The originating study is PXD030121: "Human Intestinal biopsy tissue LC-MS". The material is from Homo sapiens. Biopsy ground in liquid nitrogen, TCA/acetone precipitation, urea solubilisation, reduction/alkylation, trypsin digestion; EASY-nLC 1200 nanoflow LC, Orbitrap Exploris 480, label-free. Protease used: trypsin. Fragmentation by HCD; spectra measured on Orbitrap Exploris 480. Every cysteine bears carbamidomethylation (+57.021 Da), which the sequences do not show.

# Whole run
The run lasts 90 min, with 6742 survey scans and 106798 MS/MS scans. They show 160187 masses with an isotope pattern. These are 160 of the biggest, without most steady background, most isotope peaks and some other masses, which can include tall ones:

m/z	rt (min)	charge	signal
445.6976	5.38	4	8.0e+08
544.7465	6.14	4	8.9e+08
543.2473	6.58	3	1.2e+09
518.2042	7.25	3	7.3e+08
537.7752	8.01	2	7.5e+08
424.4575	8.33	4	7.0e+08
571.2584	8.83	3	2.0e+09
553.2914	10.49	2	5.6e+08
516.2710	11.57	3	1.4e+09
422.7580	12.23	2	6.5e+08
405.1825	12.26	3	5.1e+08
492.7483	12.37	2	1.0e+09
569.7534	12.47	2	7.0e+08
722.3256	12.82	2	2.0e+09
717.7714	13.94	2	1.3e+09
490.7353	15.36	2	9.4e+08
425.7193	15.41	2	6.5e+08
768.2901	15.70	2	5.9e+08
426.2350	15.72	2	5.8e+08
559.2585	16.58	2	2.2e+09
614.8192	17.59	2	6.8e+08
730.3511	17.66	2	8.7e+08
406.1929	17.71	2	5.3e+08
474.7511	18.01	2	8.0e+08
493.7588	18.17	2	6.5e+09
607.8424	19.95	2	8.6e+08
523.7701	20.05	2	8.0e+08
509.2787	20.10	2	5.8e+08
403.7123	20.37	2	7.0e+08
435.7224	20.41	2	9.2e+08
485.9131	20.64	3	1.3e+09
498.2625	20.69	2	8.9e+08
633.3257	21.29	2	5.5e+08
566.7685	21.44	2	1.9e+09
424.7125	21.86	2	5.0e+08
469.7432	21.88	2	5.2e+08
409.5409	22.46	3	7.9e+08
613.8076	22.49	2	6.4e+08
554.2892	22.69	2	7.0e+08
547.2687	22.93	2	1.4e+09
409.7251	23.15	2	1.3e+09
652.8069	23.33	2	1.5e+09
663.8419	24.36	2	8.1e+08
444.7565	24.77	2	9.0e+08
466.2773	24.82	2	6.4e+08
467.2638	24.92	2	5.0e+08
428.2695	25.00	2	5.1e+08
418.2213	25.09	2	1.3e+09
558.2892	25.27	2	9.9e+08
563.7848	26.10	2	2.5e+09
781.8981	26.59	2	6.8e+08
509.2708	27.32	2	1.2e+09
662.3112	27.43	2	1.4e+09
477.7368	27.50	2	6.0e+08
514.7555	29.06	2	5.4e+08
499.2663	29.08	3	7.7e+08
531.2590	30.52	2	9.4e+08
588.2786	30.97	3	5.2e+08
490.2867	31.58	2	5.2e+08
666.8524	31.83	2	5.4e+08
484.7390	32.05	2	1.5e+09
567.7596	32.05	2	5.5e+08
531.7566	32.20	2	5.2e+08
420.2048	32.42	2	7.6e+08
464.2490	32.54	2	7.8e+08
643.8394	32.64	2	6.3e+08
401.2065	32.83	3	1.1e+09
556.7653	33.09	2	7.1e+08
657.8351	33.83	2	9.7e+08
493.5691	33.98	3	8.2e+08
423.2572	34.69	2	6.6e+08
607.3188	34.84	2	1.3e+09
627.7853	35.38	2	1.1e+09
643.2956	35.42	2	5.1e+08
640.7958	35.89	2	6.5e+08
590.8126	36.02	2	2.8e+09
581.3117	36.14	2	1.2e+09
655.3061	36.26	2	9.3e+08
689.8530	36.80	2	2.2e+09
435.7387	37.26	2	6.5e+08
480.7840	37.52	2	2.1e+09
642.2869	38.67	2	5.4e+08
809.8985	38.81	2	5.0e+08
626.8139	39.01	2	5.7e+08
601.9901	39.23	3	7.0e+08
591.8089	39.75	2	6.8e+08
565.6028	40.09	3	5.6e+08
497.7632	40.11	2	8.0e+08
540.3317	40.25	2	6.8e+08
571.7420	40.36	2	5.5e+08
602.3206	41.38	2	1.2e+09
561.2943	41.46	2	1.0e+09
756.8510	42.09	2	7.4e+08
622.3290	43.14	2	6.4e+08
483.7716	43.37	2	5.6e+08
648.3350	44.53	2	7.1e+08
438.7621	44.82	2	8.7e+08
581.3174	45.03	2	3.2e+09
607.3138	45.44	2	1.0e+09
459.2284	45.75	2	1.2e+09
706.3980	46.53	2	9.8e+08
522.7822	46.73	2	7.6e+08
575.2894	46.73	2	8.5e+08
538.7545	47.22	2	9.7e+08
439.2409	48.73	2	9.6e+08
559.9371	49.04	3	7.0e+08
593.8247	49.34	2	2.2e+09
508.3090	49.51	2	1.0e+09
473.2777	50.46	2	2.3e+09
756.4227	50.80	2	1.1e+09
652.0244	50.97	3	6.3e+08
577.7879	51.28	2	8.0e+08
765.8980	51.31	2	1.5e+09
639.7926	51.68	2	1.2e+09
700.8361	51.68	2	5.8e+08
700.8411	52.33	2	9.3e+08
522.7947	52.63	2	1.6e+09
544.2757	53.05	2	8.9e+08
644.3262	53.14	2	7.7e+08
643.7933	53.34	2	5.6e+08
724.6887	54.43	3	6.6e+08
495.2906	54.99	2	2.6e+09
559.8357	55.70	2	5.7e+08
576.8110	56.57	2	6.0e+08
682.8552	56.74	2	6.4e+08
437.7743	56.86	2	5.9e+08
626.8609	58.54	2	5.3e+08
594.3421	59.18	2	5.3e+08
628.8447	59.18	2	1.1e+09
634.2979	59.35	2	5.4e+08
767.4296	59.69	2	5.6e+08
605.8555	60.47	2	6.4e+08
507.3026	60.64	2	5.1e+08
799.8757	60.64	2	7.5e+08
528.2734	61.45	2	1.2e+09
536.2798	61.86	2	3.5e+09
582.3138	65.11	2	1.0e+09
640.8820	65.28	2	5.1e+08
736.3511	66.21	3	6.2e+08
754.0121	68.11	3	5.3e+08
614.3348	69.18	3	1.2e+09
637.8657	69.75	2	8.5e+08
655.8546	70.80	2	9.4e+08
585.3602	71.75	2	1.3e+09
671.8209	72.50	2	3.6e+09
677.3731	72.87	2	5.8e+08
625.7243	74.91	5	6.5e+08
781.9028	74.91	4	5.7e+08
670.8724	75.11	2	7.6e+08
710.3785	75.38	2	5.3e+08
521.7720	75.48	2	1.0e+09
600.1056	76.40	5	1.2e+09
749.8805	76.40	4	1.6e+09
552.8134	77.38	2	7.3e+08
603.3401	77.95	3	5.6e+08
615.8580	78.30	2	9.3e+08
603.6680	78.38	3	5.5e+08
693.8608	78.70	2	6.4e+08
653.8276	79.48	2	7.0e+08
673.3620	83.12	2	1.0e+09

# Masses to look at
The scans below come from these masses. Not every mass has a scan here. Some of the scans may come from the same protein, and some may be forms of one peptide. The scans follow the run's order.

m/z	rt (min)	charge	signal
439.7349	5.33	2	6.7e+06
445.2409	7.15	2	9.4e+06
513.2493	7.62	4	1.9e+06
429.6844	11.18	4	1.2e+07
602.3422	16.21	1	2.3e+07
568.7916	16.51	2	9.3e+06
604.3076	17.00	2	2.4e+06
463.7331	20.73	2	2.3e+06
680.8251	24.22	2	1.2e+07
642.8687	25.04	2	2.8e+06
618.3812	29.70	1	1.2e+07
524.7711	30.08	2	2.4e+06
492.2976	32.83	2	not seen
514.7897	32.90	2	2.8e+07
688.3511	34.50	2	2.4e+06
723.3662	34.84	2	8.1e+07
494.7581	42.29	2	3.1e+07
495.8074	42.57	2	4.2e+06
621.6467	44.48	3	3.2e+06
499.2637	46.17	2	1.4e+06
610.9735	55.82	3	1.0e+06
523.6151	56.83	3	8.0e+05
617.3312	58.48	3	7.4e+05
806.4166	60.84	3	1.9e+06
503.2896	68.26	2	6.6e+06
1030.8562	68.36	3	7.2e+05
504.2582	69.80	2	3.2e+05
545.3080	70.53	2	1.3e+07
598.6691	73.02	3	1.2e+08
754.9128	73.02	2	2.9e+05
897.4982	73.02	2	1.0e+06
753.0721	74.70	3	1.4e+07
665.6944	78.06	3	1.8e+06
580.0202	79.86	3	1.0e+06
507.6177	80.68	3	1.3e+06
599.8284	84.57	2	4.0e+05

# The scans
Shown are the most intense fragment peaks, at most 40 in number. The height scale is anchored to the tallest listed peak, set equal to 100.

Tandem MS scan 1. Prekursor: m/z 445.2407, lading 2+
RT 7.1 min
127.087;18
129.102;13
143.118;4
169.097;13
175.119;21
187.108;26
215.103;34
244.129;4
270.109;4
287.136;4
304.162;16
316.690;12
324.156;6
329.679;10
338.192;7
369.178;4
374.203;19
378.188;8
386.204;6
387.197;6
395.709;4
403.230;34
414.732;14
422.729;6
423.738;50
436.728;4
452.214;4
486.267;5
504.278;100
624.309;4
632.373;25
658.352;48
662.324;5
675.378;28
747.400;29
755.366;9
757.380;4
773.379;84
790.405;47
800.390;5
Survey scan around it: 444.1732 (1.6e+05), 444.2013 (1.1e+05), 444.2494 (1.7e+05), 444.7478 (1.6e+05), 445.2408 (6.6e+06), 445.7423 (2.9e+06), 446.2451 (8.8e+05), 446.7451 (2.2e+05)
Likeliest peptide: VDK(+43.01)TVER
Assignment confidence: 0.90
Interpreted peaks:
175.119	y1
187.108	a2
215.103	b2
244.129	b4^2
287.136	y2-17
304.162	y2
329.679	y5-17^2
338.192	y5^2
369.178	b3-17
386.204	b3
387.197	y6-17^2
395.709	y6^2
403.230	y3
436.728	p-17^2
486.267	y4-18
504.278	y4
658.352	y5-17
675.378	y5
773.379	y6-17
790.405	y6

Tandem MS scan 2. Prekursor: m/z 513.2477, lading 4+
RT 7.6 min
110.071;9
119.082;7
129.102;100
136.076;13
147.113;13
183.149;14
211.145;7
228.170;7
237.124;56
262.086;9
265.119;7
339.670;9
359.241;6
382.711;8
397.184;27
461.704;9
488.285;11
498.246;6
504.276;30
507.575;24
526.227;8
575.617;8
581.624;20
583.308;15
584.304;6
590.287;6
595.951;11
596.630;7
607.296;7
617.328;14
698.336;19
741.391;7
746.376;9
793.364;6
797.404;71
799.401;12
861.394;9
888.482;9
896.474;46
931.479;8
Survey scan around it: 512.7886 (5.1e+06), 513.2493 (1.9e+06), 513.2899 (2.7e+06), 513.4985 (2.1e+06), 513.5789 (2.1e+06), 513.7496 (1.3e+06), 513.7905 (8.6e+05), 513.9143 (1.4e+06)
Likeliest peptide: TYTCNVDHKPSNTK(+43.01)VDK
Assignment confidence: 0.15
Lower-ranked matches: TYTCNVDHK(+43.01)PSNTKVDK, probability 0.15
Positional isomers that this scan does not fully resolve.
Interpreted peaks (first sequence):
110.071	H immonium
129.102	y1-18
136.076	Y immonium
147.113	y1
237.124	a2
265.119	b2
595.951	y15^3
931.479	y8

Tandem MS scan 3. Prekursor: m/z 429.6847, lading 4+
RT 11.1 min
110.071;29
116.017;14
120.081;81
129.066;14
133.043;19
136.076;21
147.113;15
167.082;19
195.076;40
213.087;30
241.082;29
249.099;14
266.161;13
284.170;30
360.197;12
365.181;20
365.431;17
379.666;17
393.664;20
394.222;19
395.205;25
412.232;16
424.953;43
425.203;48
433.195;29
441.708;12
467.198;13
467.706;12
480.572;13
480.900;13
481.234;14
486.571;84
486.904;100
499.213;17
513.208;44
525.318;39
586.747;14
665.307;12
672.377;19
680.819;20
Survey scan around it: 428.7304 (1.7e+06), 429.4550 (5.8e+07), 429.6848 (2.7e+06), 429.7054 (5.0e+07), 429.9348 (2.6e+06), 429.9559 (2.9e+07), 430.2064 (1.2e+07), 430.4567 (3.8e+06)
Likeliest peptide: no reliable match

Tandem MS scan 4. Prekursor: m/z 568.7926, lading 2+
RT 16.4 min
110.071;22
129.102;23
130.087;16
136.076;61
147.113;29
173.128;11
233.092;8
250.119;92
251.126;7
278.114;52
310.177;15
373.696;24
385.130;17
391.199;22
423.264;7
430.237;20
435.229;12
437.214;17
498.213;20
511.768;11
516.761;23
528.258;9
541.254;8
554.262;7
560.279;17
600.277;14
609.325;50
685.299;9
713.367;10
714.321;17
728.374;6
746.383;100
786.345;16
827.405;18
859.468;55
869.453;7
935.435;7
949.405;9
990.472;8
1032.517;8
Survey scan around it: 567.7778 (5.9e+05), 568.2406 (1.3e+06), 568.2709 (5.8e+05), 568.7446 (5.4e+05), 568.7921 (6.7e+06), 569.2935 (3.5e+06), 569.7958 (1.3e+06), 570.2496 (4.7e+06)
Likeliest peptide: NYIHGELYK
Assignment confidence: 0.99
Interpreted peaks:
110.071	H immonium
129.102	y1-18
130.087	y1-17
136.076	Y immonium
147.113	y1
250.119	a2
278.114	b2
310.177	y2
373.696	y6^2
391.199	b3
423.264	y3
430.237	y7^2
437.214	int IHGE
511.768	y8^2
528.258	b4
560.279	p-17^2
609.325	y5
714.321	b6
728.374	y6-18
746.383	y6
827.405	b7
859.468	y7
990.472	b8

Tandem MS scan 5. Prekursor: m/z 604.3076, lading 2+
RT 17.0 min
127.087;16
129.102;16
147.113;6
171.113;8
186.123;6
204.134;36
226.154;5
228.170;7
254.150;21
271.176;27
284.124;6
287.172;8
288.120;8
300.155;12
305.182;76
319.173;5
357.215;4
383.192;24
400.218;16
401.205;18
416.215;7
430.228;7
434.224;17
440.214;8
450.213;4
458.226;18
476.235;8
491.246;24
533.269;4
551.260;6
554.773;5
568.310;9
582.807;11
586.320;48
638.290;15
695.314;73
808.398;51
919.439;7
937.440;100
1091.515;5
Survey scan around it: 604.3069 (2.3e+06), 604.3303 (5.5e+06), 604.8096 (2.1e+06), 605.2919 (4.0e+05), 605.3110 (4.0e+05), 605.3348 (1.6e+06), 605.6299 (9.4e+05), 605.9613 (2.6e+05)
Likeliest peptide: VK(+43.01)EIGSTMSGR
Assignment confidence: 0.90
Interpreted peaks:
171.113	int IG
254.150	b2-17
271.176	b2
300.155	int EIG
319.173	y3
383.192	b3-17
400.218	b3
450.213	y4
551.260	y5
554.773	y10^2
638.290	y6
695.314	y7
808.398	y8
937.440	y9
1091.515	y10-17

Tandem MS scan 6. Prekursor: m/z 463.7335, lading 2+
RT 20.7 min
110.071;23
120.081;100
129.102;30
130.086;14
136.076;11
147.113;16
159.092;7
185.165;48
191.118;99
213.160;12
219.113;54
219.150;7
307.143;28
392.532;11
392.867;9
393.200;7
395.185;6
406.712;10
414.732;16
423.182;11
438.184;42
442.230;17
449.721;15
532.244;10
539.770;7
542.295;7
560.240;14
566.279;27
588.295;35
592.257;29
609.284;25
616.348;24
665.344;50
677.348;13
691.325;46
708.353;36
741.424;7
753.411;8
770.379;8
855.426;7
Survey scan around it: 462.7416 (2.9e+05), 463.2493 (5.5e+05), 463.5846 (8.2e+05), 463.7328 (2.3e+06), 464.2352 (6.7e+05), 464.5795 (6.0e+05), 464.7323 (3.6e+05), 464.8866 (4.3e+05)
Likeliest peptide: AFVK(+43.01)MCK
Assignment confidence: 0.90
Interpreted peaks:
120.081	F immonium
129.102	y1-18
130.086	y1-17
147.113	y1
191.118	a2
219.113	b2
307.143	y2
438.184	y3
592.257	y4-17
609.284	y4
691.325	y5-17
708.353	y5
855.426	y6

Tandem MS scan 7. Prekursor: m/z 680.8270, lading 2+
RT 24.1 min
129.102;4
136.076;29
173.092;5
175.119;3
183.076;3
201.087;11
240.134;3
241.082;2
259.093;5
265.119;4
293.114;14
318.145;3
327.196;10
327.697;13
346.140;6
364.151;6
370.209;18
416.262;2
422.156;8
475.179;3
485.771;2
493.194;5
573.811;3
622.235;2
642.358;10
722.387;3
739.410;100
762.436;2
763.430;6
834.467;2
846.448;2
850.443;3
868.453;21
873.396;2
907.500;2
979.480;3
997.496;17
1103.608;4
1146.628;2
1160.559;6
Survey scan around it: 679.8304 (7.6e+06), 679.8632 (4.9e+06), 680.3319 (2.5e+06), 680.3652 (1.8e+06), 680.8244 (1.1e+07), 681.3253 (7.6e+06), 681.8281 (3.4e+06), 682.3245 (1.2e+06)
Likeliest peptide: EAYEEPPEQLR
Assignment confidence: 0.99
Interpreted peaks:
136.076	Y immonium
173.092	a2
175.119	y1
183.076	b2-18
201.087	b2
241.082	int EE-18
259.093	int EE
265.119	int YE-28
293.114	int YE
346.140	b3-18
364.151	b3
370.209	y6^2
416.262	y3
422.156	int YEE
475.179	b4-18
493.194	b4
622.235	b5
642.358	y5
722.387	y6-17
739.410	y6
850.443	y7-18
868.453	y7
979.480	y8-18
997.496	y8
1160.559	y9

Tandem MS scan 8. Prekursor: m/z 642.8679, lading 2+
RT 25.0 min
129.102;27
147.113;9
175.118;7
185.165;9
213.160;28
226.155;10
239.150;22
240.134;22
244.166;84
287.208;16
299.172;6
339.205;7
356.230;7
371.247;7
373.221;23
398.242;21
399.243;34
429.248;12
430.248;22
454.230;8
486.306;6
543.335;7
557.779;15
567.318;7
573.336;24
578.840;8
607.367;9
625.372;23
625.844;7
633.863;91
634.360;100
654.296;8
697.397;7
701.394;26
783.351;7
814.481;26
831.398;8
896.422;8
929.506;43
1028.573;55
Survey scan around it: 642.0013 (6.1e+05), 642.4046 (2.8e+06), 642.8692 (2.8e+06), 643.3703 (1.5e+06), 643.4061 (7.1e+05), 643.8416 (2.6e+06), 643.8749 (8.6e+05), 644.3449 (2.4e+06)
Likeliest peptide: QKVDLQSLPTR
Assignment confidence: 0.99
Interpreted peaks:
175.118	y1
239.150	b2-18
240.134	b2-17
339.205	b3-17
356.230	b3
373.221	y3
454.230	b4-17
486.306	y4
567.318	b5-17
573.336	y5
578.840	y10^2
633.863	p-18^2
634.360	p-17^2
701.394	y6
814.481	y7
929.506	y8
1028.573	y9

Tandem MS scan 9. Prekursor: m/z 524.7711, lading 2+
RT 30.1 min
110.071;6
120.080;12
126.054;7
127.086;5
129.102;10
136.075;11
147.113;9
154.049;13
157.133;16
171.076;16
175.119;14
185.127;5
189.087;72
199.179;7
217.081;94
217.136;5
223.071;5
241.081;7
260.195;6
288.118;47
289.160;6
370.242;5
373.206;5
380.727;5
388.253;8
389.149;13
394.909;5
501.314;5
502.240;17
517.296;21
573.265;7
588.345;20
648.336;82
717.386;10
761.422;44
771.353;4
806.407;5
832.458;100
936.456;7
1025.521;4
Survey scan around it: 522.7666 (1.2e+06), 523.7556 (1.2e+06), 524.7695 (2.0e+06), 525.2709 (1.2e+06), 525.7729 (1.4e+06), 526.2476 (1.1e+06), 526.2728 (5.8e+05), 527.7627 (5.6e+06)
Likeliest peptide: SEAIMEQLK
Assignment confidence: 0.99
Interpreted peaks:
129.102	y1-18
147.113	y1
157.133	int AI-28
185.127	int AI
189.087	a2
217.081	b2
260.195	y2
288.118	b3
370.242	y3-18
388.253	y3
389.149	int MEQ
517.296	y4
648.336	y5
761.422	y6
832.458	y7

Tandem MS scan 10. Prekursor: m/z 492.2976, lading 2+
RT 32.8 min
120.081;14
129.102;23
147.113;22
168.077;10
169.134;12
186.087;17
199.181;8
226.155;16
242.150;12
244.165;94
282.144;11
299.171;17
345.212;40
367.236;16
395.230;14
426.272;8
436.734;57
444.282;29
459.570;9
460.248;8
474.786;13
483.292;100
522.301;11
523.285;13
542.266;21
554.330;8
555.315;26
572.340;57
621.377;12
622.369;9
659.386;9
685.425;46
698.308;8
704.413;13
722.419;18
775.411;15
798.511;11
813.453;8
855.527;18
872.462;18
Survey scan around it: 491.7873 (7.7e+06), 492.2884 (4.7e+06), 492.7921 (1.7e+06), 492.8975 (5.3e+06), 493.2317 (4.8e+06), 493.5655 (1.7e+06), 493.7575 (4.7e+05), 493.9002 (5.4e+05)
Likeliest peptide: QGLLQVTPK
Assignment confidence: 0.99
Interpreted peaks:
129.102	y1-18
147.113	y1
168.077	b2-18
186.087	b2
226.155	y2-18
242.150	int LQ
244.165	y2
282.144	b3-17
299.171	b3
345.212	y3
395.230	b4-17
426.272	y4-18
444.282	y4
483.292	p-18^2
522.301	b5-18
523.285	b5-17
554.330	y5-18
555.315	y5-17
572.340	y5
621.377	b6-18
685.425	y6
722.419	b7-18
798.511	y7
855.527	y8

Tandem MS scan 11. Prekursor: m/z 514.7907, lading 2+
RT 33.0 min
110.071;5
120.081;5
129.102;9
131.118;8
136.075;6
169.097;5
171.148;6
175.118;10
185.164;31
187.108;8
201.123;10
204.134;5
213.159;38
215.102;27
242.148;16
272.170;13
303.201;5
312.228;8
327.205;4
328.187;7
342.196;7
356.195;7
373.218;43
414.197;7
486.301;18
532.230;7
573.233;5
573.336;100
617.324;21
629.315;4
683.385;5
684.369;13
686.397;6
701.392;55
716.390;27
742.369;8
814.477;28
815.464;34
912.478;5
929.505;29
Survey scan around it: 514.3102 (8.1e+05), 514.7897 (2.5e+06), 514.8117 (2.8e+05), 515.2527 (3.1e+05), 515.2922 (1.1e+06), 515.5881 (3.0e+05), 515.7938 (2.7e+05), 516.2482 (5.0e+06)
Against scan 8, this peptide measures about 256.15 Da lighter. Recurring here: scan 8's y1, y3, y4, y5, y6, y7 and y8.
Likeliest peptide: VDLQSLPTR
Assignment confidence: 0.99
Interpreted peaks:
175.118	y1
187.108	a2
201.123	int SL
215.102	b2
242.148	int LQ
328.187	b3
342.196	y6-18^2
356.195	y3-17
373.218	y3
486.301	y4
573.336	y5
683.385	y6-18
684.369	y6-17
701.392	y6
814.477	y7
912.478	y8-17
929.505	y8

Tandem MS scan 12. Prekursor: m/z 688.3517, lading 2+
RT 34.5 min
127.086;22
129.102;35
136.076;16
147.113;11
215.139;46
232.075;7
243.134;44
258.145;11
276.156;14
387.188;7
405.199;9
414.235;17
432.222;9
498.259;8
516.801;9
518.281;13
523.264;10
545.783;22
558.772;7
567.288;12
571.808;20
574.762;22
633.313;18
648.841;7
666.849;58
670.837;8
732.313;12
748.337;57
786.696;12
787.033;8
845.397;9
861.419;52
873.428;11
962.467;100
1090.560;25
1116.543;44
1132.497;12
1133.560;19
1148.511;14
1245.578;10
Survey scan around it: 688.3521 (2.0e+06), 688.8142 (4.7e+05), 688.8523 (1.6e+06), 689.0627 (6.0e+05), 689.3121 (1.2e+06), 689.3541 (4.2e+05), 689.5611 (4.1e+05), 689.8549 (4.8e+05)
Likeliest peptide: LEK(+43.01)TIDDLEEK
Assignment confidence: 0.90
Interpreted peaks:
129.102	y1-18
147.113	y1
215.139	a2
243.134	b2
258.145	y2-18
276.156	y2
387.188	y3-18
405.199	y3
414.235	b3
498.259	b4-17
518.281	y4
558.772	y9-17^2
567.288	y9^2
633.313	y5
748.337	y6
861.419	y7
962.467	y8
1116.543	y9-17
1133.560	y9
1245.578	y10-17

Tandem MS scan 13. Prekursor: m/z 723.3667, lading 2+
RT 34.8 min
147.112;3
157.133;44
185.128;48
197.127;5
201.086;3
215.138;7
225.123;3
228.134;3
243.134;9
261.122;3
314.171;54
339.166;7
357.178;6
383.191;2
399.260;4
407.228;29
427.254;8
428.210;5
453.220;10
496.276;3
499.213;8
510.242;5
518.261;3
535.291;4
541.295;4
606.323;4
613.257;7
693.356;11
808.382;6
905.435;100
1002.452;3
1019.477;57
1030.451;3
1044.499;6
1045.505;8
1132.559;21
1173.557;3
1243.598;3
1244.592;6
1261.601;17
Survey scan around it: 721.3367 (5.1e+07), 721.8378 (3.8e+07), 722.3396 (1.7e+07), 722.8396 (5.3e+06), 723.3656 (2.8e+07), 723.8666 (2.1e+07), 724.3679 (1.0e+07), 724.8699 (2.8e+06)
Likeliest peptide: AIEINPDSAQPYK
Assignment confidence: 0.99
Interpreted peaks:
147.112	y1
157.133	a2
185.128	b2
215.138	int IE-28
225.123	int IE-18
228.134	int IN
243.134	int IE
261.122	int PY
314.171	b3
339.166	int EIN-18
357.178	int EIN
399.260	a4
407.228	y3
427.254	b4
453.220	y8^2
499.213	int PDSAQ
510.242	y9^2
518.261	y4-17
535.291	y4
541.295	b5
606.323	y5
693.356	y6
808.382	y7
905.435	y8
1002.452	y9-17
1019.477	y9
1132.559	y10
1243.598	y11-18
1261.601	y11

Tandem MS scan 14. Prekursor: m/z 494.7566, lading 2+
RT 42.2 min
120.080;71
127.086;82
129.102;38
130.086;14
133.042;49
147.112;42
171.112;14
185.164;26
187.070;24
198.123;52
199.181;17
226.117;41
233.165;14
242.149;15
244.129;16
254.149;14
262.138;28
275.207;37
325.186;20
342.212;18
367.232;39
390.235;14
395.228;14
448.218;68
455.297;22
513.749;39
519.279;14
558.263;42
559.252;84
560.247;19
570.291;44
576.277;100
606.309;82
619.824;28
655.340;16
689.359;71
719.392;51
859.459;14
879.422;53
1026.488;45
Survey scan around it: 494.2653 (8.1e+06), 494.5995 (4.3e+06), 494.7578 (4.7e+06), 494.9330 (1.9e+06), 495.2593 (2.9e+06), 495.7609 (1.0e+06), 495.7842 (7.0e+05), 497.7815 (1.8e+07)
Likeliest peptide: EGLIQWDK
Assignment confidence: 0.99
Interpreted peaks:
129.102	y1-18
130.086	y1-17
147.112	y1
187.070	b2
244.129	y2-18
262.138	y2
395.228	b4-18
448.218	y3
558.263	y4-18
559.252	y4-17
576.277	y4
689.359	y5
859.459	y7

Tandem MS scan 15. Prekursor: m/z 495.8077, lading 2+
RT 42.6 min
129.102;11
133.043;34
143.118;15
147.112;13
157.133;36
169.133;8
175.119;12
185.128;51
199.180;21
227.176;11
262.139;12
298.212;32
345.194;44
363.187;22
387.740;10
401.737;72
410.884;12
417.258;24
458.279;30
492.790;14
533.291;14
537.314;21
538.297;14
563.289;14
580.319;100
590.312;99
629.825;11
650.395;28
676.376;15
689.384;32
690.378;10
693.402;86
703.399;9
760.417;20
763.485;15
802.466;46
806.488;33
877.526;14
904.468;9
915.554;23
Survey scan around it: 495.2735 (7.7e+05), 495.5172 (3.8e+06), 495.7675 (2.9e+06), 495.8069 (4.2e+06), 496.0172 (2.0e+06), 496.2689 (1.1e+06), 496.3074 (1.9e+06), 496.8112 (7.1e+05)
Likeliest peptide: LAILYAK(+43.01)R
Assignment confidence: 0.90
Interpreted peaks:
157.133	a2
175.119	y1
185.128	b2
298.212	b3
417.258	y3
563.289	y4-17
580.319	y4
676.376	y5-17
693.402	y5
806.488	y6
877.526	y7

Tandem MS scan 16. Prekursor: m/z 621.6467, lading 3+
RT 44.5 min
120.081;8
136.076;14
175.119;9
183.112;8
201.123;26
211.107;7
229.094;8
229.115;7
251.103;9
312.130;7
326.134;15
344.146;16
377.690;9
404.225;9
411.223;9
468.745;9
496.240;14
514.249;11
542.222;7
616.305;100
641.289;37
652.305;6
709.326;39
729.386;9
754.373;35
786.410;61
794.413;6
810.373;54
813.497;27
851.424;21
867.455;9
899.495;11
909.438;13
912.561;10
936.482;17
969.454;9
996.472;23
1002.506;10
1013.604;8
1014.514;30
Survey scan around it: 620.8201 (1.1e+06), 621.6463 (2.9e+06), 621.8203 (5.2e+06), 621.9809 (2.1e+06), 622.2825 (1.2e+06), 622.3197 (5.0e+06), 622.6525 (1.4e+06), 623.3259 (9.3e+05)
Likeliest peptide: HSSTEVLLSVTGEQYGR
Assignment confidence: 0.99
Interpreted peaks:
136.076	Y immonium
175.119	y1
312.130	b3
377.690	b7^2
468.745	b9-18^2
542.222	b5
641.289	b6
652.305	y5
709.326	y6
754.373	b7
810.373	y7
867.455	b8
909.438	y8
936.482	b9-18
996.472	y9

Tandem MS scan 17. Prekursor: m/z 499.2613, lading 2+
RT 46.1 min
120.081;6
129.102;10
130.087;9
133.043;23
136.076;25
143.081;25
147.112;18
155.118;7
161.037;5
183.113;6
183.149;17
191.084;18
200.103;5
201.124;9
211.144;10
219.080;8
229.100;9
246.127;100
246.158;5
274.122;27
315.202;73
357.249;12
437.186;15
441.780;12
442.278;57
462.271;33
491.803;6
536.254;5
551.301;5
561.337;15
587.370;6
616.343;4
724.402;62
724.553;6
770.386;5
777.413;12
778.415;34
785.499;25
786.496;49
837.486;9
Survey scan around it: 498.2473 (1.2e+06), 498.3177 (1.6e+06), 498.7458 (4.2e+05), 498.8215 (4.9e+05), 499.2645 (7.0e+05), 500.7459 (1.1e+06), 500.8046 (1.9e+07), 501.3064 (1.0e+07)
Likeliest peptide: CLYVFPAK
Assignment confidence: 0.99
Interpreted peaks:
120.081	F immonium
129.102	y1-18
130.087	y1-17
133.043	a1
136.076	Y immonium
147.112	y1
201.124	y2-17
246.127	a2
274.122	b2
315.202	y3
437.186	b3
462.271	y4
536.254	b4
561.337	y5
724.402	y6
837.486	y7

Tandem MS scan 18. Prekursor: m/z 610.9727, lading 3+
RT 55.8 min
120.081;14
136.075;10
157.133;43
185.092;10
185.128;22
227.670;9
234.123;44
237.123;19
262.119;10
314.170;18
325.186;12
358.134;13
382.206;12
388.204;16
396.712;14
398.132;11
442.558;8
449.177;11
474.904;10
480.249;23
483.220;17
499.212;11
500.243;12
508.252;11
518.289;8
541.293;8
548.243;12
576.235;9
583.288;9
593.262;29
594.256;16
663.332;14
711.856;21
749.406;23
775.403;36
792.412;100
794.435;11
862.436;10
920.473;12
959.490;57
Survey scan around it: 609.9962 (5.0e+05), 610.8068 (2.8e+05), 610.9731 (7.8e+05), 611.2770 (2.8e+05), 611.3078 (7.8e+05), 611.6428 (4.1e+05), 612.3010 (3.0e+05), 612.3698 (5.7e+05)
Likeliest peptide: AIEINPDSAQPYK(+43.01)WR
Assignment confidence: 0.40
Interpreted peaks:
136.075	Y immonium
157.133	a2
185.128	b2
314.170	b3
325.186	int INP
396.712	y5^2
499.212	int PDSAQ
541.293	b5
792.412	y5
920.473	y6

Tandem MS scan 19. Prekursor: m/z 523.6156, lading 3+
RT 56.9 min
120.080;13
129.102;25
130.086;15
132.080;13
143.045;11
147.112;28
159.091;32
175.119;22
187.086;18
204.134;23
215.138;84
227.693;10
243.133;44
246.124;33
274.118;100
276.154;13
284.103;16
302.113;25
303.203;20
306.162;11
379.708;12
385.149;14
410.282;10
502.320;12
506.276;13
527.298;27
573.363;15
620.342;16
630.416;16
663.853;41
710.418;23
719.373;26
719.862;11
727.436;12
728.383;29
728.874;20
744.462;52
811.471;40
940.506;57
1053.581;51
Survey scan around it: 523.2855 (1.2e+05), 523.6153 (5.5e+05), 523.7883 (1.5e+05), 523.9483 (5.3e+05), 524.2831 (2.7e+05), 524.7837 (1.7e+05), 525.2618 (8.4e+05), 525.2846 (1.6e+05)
Likeliest peptide: IESWLETHALLEK
Assignment confidence: 0.99
Interpreted peaks:
129.102	y1-18
130.086	y1-17
147.112	y1
159.091	W immonium
215.138	a2
243.133	b2
246.124	int SW-28
274.118	int SW
276.154	y2
502.320	y4
527.298	y9^2
573.363	y5
620.342	y10^2
663.853	y11^2
710.418	y6
719.373	y12-18^2
719.862	y12-17^2
728.383	y12^2
811.471	y7
940.506	y8
1053.581	y9

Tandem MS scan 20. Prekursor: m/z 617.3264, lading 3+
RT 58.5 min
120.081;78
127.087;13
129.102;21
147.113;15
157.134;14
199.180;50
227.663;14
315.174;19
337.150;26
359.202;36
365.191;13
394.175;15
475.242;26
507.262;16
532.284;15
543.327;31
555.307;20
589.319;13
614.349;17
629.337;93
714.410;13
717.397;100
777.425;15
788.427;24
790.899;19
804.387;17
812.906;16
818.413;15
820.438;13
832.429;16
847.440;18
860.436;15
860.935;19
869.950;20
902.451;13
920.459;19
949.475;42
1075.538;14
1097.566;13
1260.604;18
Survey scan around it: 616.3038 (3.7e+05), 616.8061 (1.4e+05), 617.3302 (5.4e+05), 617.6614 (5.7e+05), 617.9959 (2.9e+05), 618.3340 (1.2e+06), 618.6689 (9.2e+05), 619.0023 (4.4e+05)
Likeliest peptide: VSPHASLQELAPIICSK
Assignment confidence: 0.90
Interpreted peaks:
129.102	y1-18
147.113	y1
359.202	y6^2
394.175	y3
475.242	b9^2
507.262	y4
717.397	y6
788.427	y7
820.438	b8
949.475	b9

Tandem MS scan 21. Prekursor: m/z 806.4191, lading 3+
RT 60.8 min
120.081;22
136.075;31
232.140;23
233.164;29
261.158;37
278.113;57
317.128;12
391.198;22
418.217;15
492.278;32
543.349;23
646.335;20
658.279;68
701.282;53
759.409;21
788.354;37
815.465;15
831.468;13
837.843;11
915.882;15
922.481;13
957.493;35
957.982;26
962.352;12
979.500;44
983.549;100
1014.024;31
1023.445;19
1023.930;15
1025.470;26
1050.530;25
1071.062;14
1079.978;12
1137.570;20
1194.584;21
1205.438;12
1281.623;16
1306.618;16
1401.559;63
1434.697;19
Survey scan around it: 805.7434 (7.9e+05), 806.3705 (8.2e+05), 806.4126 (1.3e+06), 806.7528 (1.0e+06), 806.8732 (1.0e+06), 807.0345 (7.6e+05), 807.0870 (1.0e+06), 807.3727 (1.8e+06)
Likeliest peptide: YNILNQEQPLAQPASGQPVSLK and a sodium ion in place of a proton (+21.982 Da), position not fixed by the fragments
Assignment confidence: 0.40
Interpreted peaks:
136.075	Y immonium
278.113	b2
391.198	b3
492.278	y10^2
543.349	y5
815.465	y8
957.493	y18^2
983.549	y10
1014.024	y19^2
1025.470	b8
1306.618	b11
1434.697	b12

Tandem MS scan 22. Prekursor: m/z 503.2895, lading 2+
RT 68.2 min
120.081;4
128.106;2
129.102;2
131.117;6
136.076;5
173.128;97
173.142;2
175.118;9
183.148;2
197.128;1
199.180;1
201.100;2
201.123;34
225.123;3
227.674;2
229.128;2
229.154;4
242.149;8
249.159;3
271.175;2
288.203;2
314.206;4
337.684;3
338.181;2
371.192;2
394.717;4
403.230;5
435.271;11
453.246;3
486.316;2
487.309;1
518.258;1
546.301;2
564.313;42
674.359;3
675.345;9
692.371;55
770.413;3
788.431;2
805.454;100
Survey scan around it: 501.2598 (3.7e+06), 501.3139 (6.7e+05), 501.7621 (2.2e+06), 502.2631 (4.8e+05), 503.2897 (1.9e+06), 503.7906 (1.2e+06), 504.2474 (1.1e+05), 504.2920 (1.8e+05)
Likeliest peptide: SILQEFIR
Assignment confidence: 0.99
Interpreted peaks:
120.081	F immonium
173.128	a2
175.118	y1
201.123	b2
242.149	int LQ
271.175	y2-17
288.203	y2
314.206	b3
337.684	y5-18^2
371.192	int LQE
394.717	y6-17^2
403.230	y6^2
435.271	y3
518.258	int LQEF
546.301	y4-18
564.313	y4
674.359	y5-18
675.345	y5-17
692.371	y5
788.431	y6-17
805.454	y6

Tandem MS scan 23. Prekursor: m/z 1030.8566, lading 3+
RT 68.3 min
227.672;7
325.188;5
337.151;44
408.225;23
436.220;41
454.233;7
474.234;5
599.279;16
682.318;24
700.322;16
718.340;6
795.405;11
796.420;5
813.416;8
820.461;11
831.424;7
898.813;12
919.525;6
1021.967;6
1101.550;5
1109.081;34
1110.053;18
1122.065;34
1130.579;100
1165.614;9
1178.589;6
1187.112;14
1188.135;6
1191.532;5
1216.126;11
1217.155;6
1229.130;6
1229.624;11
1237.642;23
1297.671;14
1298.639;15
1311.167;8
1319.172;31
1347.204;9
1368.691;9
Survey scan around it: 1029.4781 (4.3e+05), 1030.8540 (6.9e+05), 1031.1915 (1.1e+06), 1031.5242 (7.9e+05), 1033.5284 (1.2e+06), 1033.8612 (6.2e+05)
Likeliest peptide: EPQVYTLPPSREEMTK(+43.01)NQVSLTCLVK
Assignment confidence: 0.35
Interpreted peaks:
325.188	int PQV
337.151	b3-18
436.220	b4-18
454.233	b4
474.234	int TCLV
599.279	b5-18
700.322	b6-18
718.340	b6
813.416	b7-18
820.461	y7
831.424	b7
919.525	y8
1122.065	y19-17^2
1130.579	y19^2
1178.589	y20-17^2
1187.112	y20^2
1229.130	y21-17^2
1229.624	y21-17^2 13C
1237.642	y21^2
1319.172	y22^2
1368.691	y23^2

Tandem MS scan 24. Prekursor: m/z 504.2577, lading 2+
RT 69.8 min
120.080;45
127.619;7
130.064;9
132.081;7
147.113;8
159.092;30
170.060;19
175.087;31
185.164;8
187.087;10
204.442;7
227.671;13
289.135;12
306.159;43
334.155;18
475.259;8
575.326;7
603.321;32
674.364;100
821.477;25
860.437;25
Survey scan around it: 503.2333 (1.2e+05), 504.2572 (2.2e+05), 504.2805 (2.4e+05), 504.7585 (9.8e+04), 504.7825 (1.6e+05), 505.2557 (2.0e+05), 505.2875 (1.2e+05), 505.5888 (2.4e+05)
Likeliest peptide: FWAWLER
Assignment confidence: 0.90
Interpreted peaks:
120.080	F immonium
159.092	W immonium
306.159	a2
334.155	b2
603.321	y4
674.364	y5
860.437	y6

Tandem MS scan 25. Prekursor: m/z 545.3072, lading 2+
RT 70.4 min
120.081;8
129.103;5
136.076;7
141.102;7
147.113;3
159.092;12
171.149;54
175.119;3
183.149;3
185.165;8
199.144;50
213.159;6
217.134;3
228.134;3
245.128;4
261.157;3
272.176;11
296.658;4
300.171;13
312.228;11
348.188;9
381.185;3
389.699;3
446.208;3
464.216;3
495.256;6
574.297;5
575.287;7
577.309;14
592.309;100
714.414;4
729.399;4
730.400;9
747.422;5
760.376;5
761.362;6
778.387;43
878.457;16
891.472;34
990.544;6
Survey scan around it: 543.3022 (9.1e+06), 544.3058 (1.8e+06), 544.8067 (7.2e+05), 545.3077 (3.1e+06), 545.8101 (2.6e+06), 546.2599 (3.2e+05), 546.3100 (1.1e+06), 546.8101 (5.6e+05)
Likeliest peptide: VVIWPFSNK
Assignment confidence: 0.99
Interpreted peaks:
120.081	F immonium
129.103	y1-18
147.113	y1
159.092	W immonium
171.149	a2
185.165	int VI-28
199.144	b2
213.159	int VI
217.134	int PF-28
245.128	int PF
261.157	y2
272.176	int IW-28
296.658	y5^2
300.171	int IW
312.228	b3
348.188	y3
381.185	y6-17^2
389.699	y6^2
495.256	y4
574.297	y5-18
575.287	y5-17
592.309	y5
760.376	y6-18
761.362	y6-17
778.387	y6
891.472	y7
990.544	y8

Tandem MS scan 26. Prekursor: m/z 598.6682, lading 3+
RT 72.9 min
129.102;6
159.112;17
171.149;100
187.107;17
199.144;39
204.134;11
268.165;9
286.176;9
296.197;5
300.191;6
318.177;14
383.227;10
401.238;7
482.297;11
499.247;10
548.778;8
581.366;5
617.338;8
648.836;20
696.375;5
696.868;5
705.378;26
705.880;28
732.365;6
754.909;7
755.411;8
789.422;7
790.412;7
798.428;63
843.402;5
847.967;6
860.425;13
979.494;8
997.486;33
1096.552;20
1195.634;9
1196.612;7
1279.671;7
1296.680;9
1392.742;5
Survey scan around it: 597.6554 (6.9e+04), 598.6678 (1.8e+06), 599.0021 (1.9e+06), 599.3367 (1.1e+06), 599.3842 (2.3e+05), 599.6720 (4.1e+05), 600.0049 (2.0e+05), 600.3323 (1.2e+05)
Likeliest peptide: VVSVLTVVHQDWLNGK
Assignment confidence: 0.99
Interpreted peaks:
129.102	y1-18
171.149	a2
187.107	y2-17
199.144	b2
204.134	y2
268.165	b3-18
286.176	b3
300.191	int SVL
318.177	y3
401.238	int SVLT
499.247	y8^2
548.778	y9^2
581.366	b6-18
617.338	y5
648.836	y11^2
696.375	y12-18^2
696.868	y12-17^2
705.378	y12^2
705.880	y12^2 13C
732.365	y6
754.909	y13^2
755.411	y13^2 13C
789.422	y14-18^2
798.428	y14^2
843.402	y7-17
847.967	y15^2
860.425	y7
997.486	y8
1096.552	y9
1195.634	y10
1296.680	y11
1392.742	y12-17

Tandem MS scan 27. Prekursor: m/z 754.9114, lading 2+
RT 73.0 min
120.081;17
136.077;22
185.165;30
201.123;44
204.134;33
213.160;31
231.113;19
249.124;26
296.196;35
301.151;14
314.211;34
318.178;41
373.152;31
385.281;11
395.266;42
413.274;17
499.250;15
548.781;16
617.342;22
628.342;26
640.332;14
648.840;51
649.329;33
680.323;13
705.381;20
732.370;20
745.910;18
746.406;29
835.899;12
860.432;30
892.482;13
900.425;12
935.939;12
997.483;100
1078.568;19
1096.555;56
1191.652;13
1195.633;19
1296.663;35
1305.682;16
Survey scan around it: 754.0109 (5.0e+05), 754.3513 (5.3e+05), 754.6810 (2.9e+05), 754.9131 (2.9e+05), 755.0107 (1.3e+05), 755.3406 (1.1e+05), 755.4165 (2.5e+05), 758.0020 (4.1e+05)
Relative to scan 26, this peptide measures about 285.17 Da lighter. The two peak together, so the shorter may have broken off the longer in the ion source. The peaks in common include that scan's y8, y8^2, y9, y9^2, y10, y11, y11^2 and y12^2.
Likeliest peptide: VLTVVHQDWLNGK
Assignment confidence: 0.99
Interpreted peaks:
185.165	a2
201.123	int TV
204.134	y2
213.160	b2
296.196	b3-18
301.151	y3-17
314.211	b3
318.178	y3
385.281	a4
395.266	b4-18
413.274	b4
499.250	y8^2
548.781	y9^2
617.342	y5
640.332	y11-17^2
648.840	y11^2
705.381	y12^2
732.370	y6
745.910	p-18^2
746.406	p-17^2
860.432	y7
892.482	b8
997.483	y8
1078.568	b9
1096.555	y9
1191.652	b10
1195.633	y10
1296.663	y11
1305.682	b11

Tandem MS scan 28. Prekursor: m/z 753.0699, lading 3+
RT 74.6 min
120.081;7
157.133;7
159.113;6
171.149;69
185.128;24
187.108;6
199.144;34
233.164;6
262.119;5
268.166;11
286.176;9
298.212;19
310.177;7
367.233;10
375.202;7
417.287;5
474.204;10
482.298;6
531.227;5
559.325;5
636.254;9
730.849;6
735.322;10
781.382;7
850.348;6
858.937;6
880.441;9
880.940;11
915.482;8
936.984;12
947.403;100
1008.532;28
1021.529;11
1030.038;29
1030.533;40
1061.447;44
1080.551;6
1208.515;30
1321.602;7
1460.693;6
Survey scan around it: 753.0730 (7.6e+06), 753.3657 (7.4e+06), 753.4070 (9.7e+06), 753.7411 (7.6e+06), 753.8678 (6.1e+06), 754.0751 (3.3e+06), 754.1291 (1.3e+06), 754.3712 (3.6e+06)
Likeliest peptide: VVSVLTVVHQDWLNGK(+43.01)EYK
Assignment confidence: 0.35
Interpreted peaks:
171.149	a2
199.144	b2
268.166	b3-18
286.176	b3
310.177	y2
367.233	b4-18
730.849	y11^2
781.382	y6
880.441	y14^2
880.940	y14^2 13C
936.984	y15^2
1021.529	y17-17^2
1030.038	y17^2
1030.533	y17^2 13C
1080.551	y8
1460.693	y11

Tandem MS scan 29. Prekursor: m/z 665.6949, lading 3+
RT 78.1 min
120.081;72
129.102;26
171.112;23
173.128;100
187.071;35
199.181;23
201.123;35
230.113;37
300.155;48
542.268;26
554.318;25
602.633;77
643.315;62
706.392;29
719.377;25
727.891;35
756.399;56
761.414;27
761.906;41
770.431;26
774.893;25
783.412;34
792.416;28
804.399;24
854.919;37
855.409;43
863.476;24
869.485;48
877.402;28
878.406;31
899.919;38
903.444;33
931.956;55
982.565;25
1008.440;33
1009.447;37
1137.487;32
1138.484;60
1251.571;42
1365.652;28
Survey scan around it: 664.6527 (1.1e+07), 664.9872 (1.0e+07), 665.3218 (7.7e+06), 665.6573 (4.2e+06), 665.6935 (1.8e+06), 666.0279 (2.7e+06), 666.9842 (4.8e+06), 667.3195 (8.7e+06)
Likeliest peptide: EGLIQWDK(+43.01)LLLTHTER
Assignment confidence: 0.85
Interpreted peaks:
187.071	b2
300.155	b3
542.268	y4
643.315	y5
719.377	y11-17^2
727.891	y11^2
756.399	y6
783.412	y12-17^2
869.485	y7
982.565	y8

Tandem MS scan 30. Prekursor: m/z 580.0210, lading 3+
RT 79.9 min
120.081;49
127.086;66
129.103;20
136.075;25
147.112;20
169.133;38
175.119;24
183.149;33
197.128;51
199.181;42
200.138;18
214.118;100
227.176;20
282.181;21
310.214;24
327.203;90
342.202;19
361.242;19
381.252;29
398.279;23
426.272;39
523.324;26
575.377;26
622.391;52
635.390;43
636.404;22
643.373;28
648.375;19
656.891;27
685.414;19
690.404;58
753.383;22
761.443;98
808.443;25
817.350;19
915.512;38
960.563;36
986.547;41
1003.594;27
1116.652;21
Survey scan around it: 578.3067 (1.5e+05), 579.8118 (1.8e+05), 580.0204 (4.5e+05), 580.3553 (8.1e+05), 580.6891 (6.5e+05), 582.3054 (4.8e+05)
Likeliest peptide: VNIVPVIAK(+43.01)ADTLTLK
Assignment confidence: 0.90
Interpreted peaks:
129.103	y1-18
147.112	y1
169.133	int VP-28
197.128	int VP
214.118	b2
310.214	int IVP
327.203	b3
361.242	y3
381.252	int PVIA
398.279	a4
426.272	b4
523.324	b5
575.377	y5
622.391	b6
648.375	y12-17^2
656.891	y12^2
690.404	y6
761.443	y7
915.512	y8-17
986.547	y9-17
1003.594	y9
1116.652	y10

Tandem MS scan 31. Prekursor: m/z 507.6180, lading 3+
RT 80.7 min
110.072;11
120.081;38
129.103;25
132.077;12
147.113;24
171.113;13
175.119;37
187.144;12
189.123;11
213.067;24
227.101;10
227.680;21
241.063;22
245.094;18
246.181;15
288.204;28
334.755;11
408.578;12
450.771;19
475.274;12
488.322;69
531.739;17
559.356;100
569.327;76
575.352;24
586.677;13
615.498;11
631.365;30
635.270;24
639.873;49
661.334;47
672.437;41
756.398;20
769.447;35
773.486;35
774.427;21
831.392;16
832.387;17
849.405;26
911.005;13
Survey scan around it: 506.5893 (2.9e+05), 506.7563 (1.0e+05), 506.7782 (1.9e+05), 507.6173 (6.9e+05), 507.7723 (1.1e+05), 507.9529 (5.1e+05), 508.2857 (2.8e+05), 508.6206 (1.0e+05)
Likeliest peptide: NQEQLLTLASILR, carrying a sodium ion in place of a proton (+21.982 Da) at an undetermined site
Assignment confidence: 0.90
Interpreted peaks:
175.119	y1
288.204	y2
488.322	y4
559.356	y5
631.365	y11-17^2
635.270	b5
639.873	y11^2
672.437	y6
773.486	y7
831.392	b7-18
832.387	b7-17
849.405	b7

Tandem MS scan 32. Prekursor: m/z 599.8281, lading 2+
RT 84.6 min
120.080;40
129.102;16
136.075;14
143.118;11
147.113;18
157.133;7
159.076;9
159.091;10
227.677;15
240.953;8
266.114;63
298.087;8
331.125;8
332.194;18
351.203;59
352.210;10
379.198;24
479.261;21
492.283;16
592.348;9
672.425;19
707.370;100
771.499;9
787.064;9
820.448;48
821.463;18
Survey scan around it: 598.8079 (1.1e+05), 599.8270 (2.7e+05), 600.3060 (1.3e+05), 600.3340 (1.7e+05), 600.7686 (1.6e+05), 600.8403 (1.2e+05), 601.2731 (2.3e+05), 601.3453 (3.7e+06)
Likeliest peptide: (-17.03)-QGPLLDLFGQK
Assignment confidence: 0.99
Interpreted peaks:
120.080	F immonium
129.102	y1-18
147.113	y1
266.114	b3
332.194	y3
351.203	a4
379.198	b4
479.261	y4
492.283	b5
592.348	y5
707.370	y6
820.448	y7

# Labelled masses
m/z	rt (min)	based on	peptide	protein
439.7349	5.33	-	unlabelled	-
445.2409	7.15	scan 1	VDK(+43.01)TVER	IGHG2
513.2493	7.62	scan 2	TYTCNVDHKPSNTK(+43.01)VDK (only a guess)	IGHG2 (or a close relative), if the peptide is right
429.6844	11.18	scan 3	unlabelled	-
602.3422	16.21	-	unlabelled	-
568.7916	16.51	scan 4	NYIHGELYK	GPA33
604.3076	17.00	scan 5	VK(+43.01)EIGSTMSGR	SAP18
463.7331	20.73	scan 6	AFVK(+43.01)MCK	ST13 (or a close relative)
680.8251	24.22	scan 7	EAYEEPPEQLR	GPA33
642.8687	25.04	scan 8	QKVDLQSLPTR	DPY30
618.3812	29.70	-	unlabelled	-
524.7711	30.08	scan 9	SEAIMEQLK	IKBIP
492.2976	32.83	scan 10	QGLLQVTPK	SLC26A3
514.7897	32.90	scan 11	VDLQSLPTR	DPY30
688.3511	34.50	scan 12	LEK(+43.01)TIDDLEEK	TPM4
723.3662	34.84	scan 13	AIEINPDSAQPYK	ST13 (or a close relative)
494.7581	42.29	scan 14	EGLIQWDK	GPA33
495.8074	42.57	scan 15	LAILYAK(+43.01)R	ST13 (or a close relative)
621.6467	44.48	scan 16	HSSTEVLLSVTGEQYGR	SDF2
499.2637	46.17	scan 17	CLYVFPAK	UBE2O
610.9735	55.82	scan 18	AIEINPDSAQPYK(+43.01)WR (only a guess)	ST13 (or a close relative), if the peptide is right
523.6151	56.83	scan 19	IESWLETHALLEK	UBE2O
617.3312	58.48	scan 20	VSPHASLQELAPIICSK	COBLL1
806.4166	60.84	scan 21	YNILNQEQPLAQPASGQPVSLK with a sodium ion in place of a proton (+21.982 Da); the site is not settled (only a guess)	GPA33, if the peptide is right
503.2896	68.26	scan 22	SILQEFIR	SLC26A3
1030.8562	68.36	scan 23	EPQVYTLPPSREEMTK(+43.01)NQVSLTCLVK (only a guess)	IGHG2 (or a close relative), if the peptide is right
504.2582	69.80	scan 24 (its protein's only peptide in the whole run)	FWAWLER	TMC8 (rests on one peptide)
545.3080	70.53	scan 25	VVIWPFSNK	GPA33
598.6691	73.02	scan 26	VVSVLTVVHQDWLNGK	IGHG2
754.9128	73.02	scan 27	VLTVVHQDWLNGK	IGHG2
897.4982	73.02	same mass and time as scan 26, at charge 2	VVSVLTVVHQDWLNGK	IGHG2
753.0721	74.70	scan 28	VVSVLTVVHQDWLNGK(+43.01)EYK (only a guess)	IGHG2, if the peptide is right
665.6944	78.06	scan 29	EGLIQWDK(+43.01)LLLTHTER	GPA33
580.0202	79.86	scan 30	VNIVPVIAK(+43.01)ADTLTLK	SEPTIN2
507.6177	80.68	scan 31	NQEQLLTLASILR and a sodium ion in place of a proton (+21.982 Da), position not fixed by the fragments	HEBP2
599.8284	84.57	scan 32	(-17.03)-QGPLLDLFGQK	MYO15B

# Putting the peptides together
- Scans 1, 26 and 27: 3 peptides of Immunoglobulin heavy constant gamma 2 (IGHG2, P01859). These scans cover residues 94-100 and 181-196 of its 395 residues. Scans 2, 23 and 28 may belong here too.
- Scans 4, 7, 14, 25 and 29: 5 peptides of Cell surface A33 antigen (GPA33, Q99795). These scans cover residues 53-86 and 279-289 of its 319 residues. Scan 21 may belong here too.
- Scans 6, 13 and 15: 3 peptides of Hsc70-interacting protein (ST13, P50502). These scans cover residues 11-17, 147-154 and 174-186 of its 369 residues. Each could also come from a close relative. Scan 18 may belong here too.
- Scans 8 and 11: 2 peptides of Protein dpy-30 homolog (DPY30, Q9C005). These scans cover residues 44-54 of its 99 residues.
- Scans 10 and 22: 2 peptides of Chloride anion exchanger (SLC26A3, P40879). These scans cover residues 584-592 and 669-676 of its 764 residues.
- Scans 17 and 19: 2 peptides of (E3-independent) E2 ubiquitin-conjugating enzyme (UBE2O, Q9C0C9). These scans cover residues 353-360 and 1142-1154 of its 1292 residues.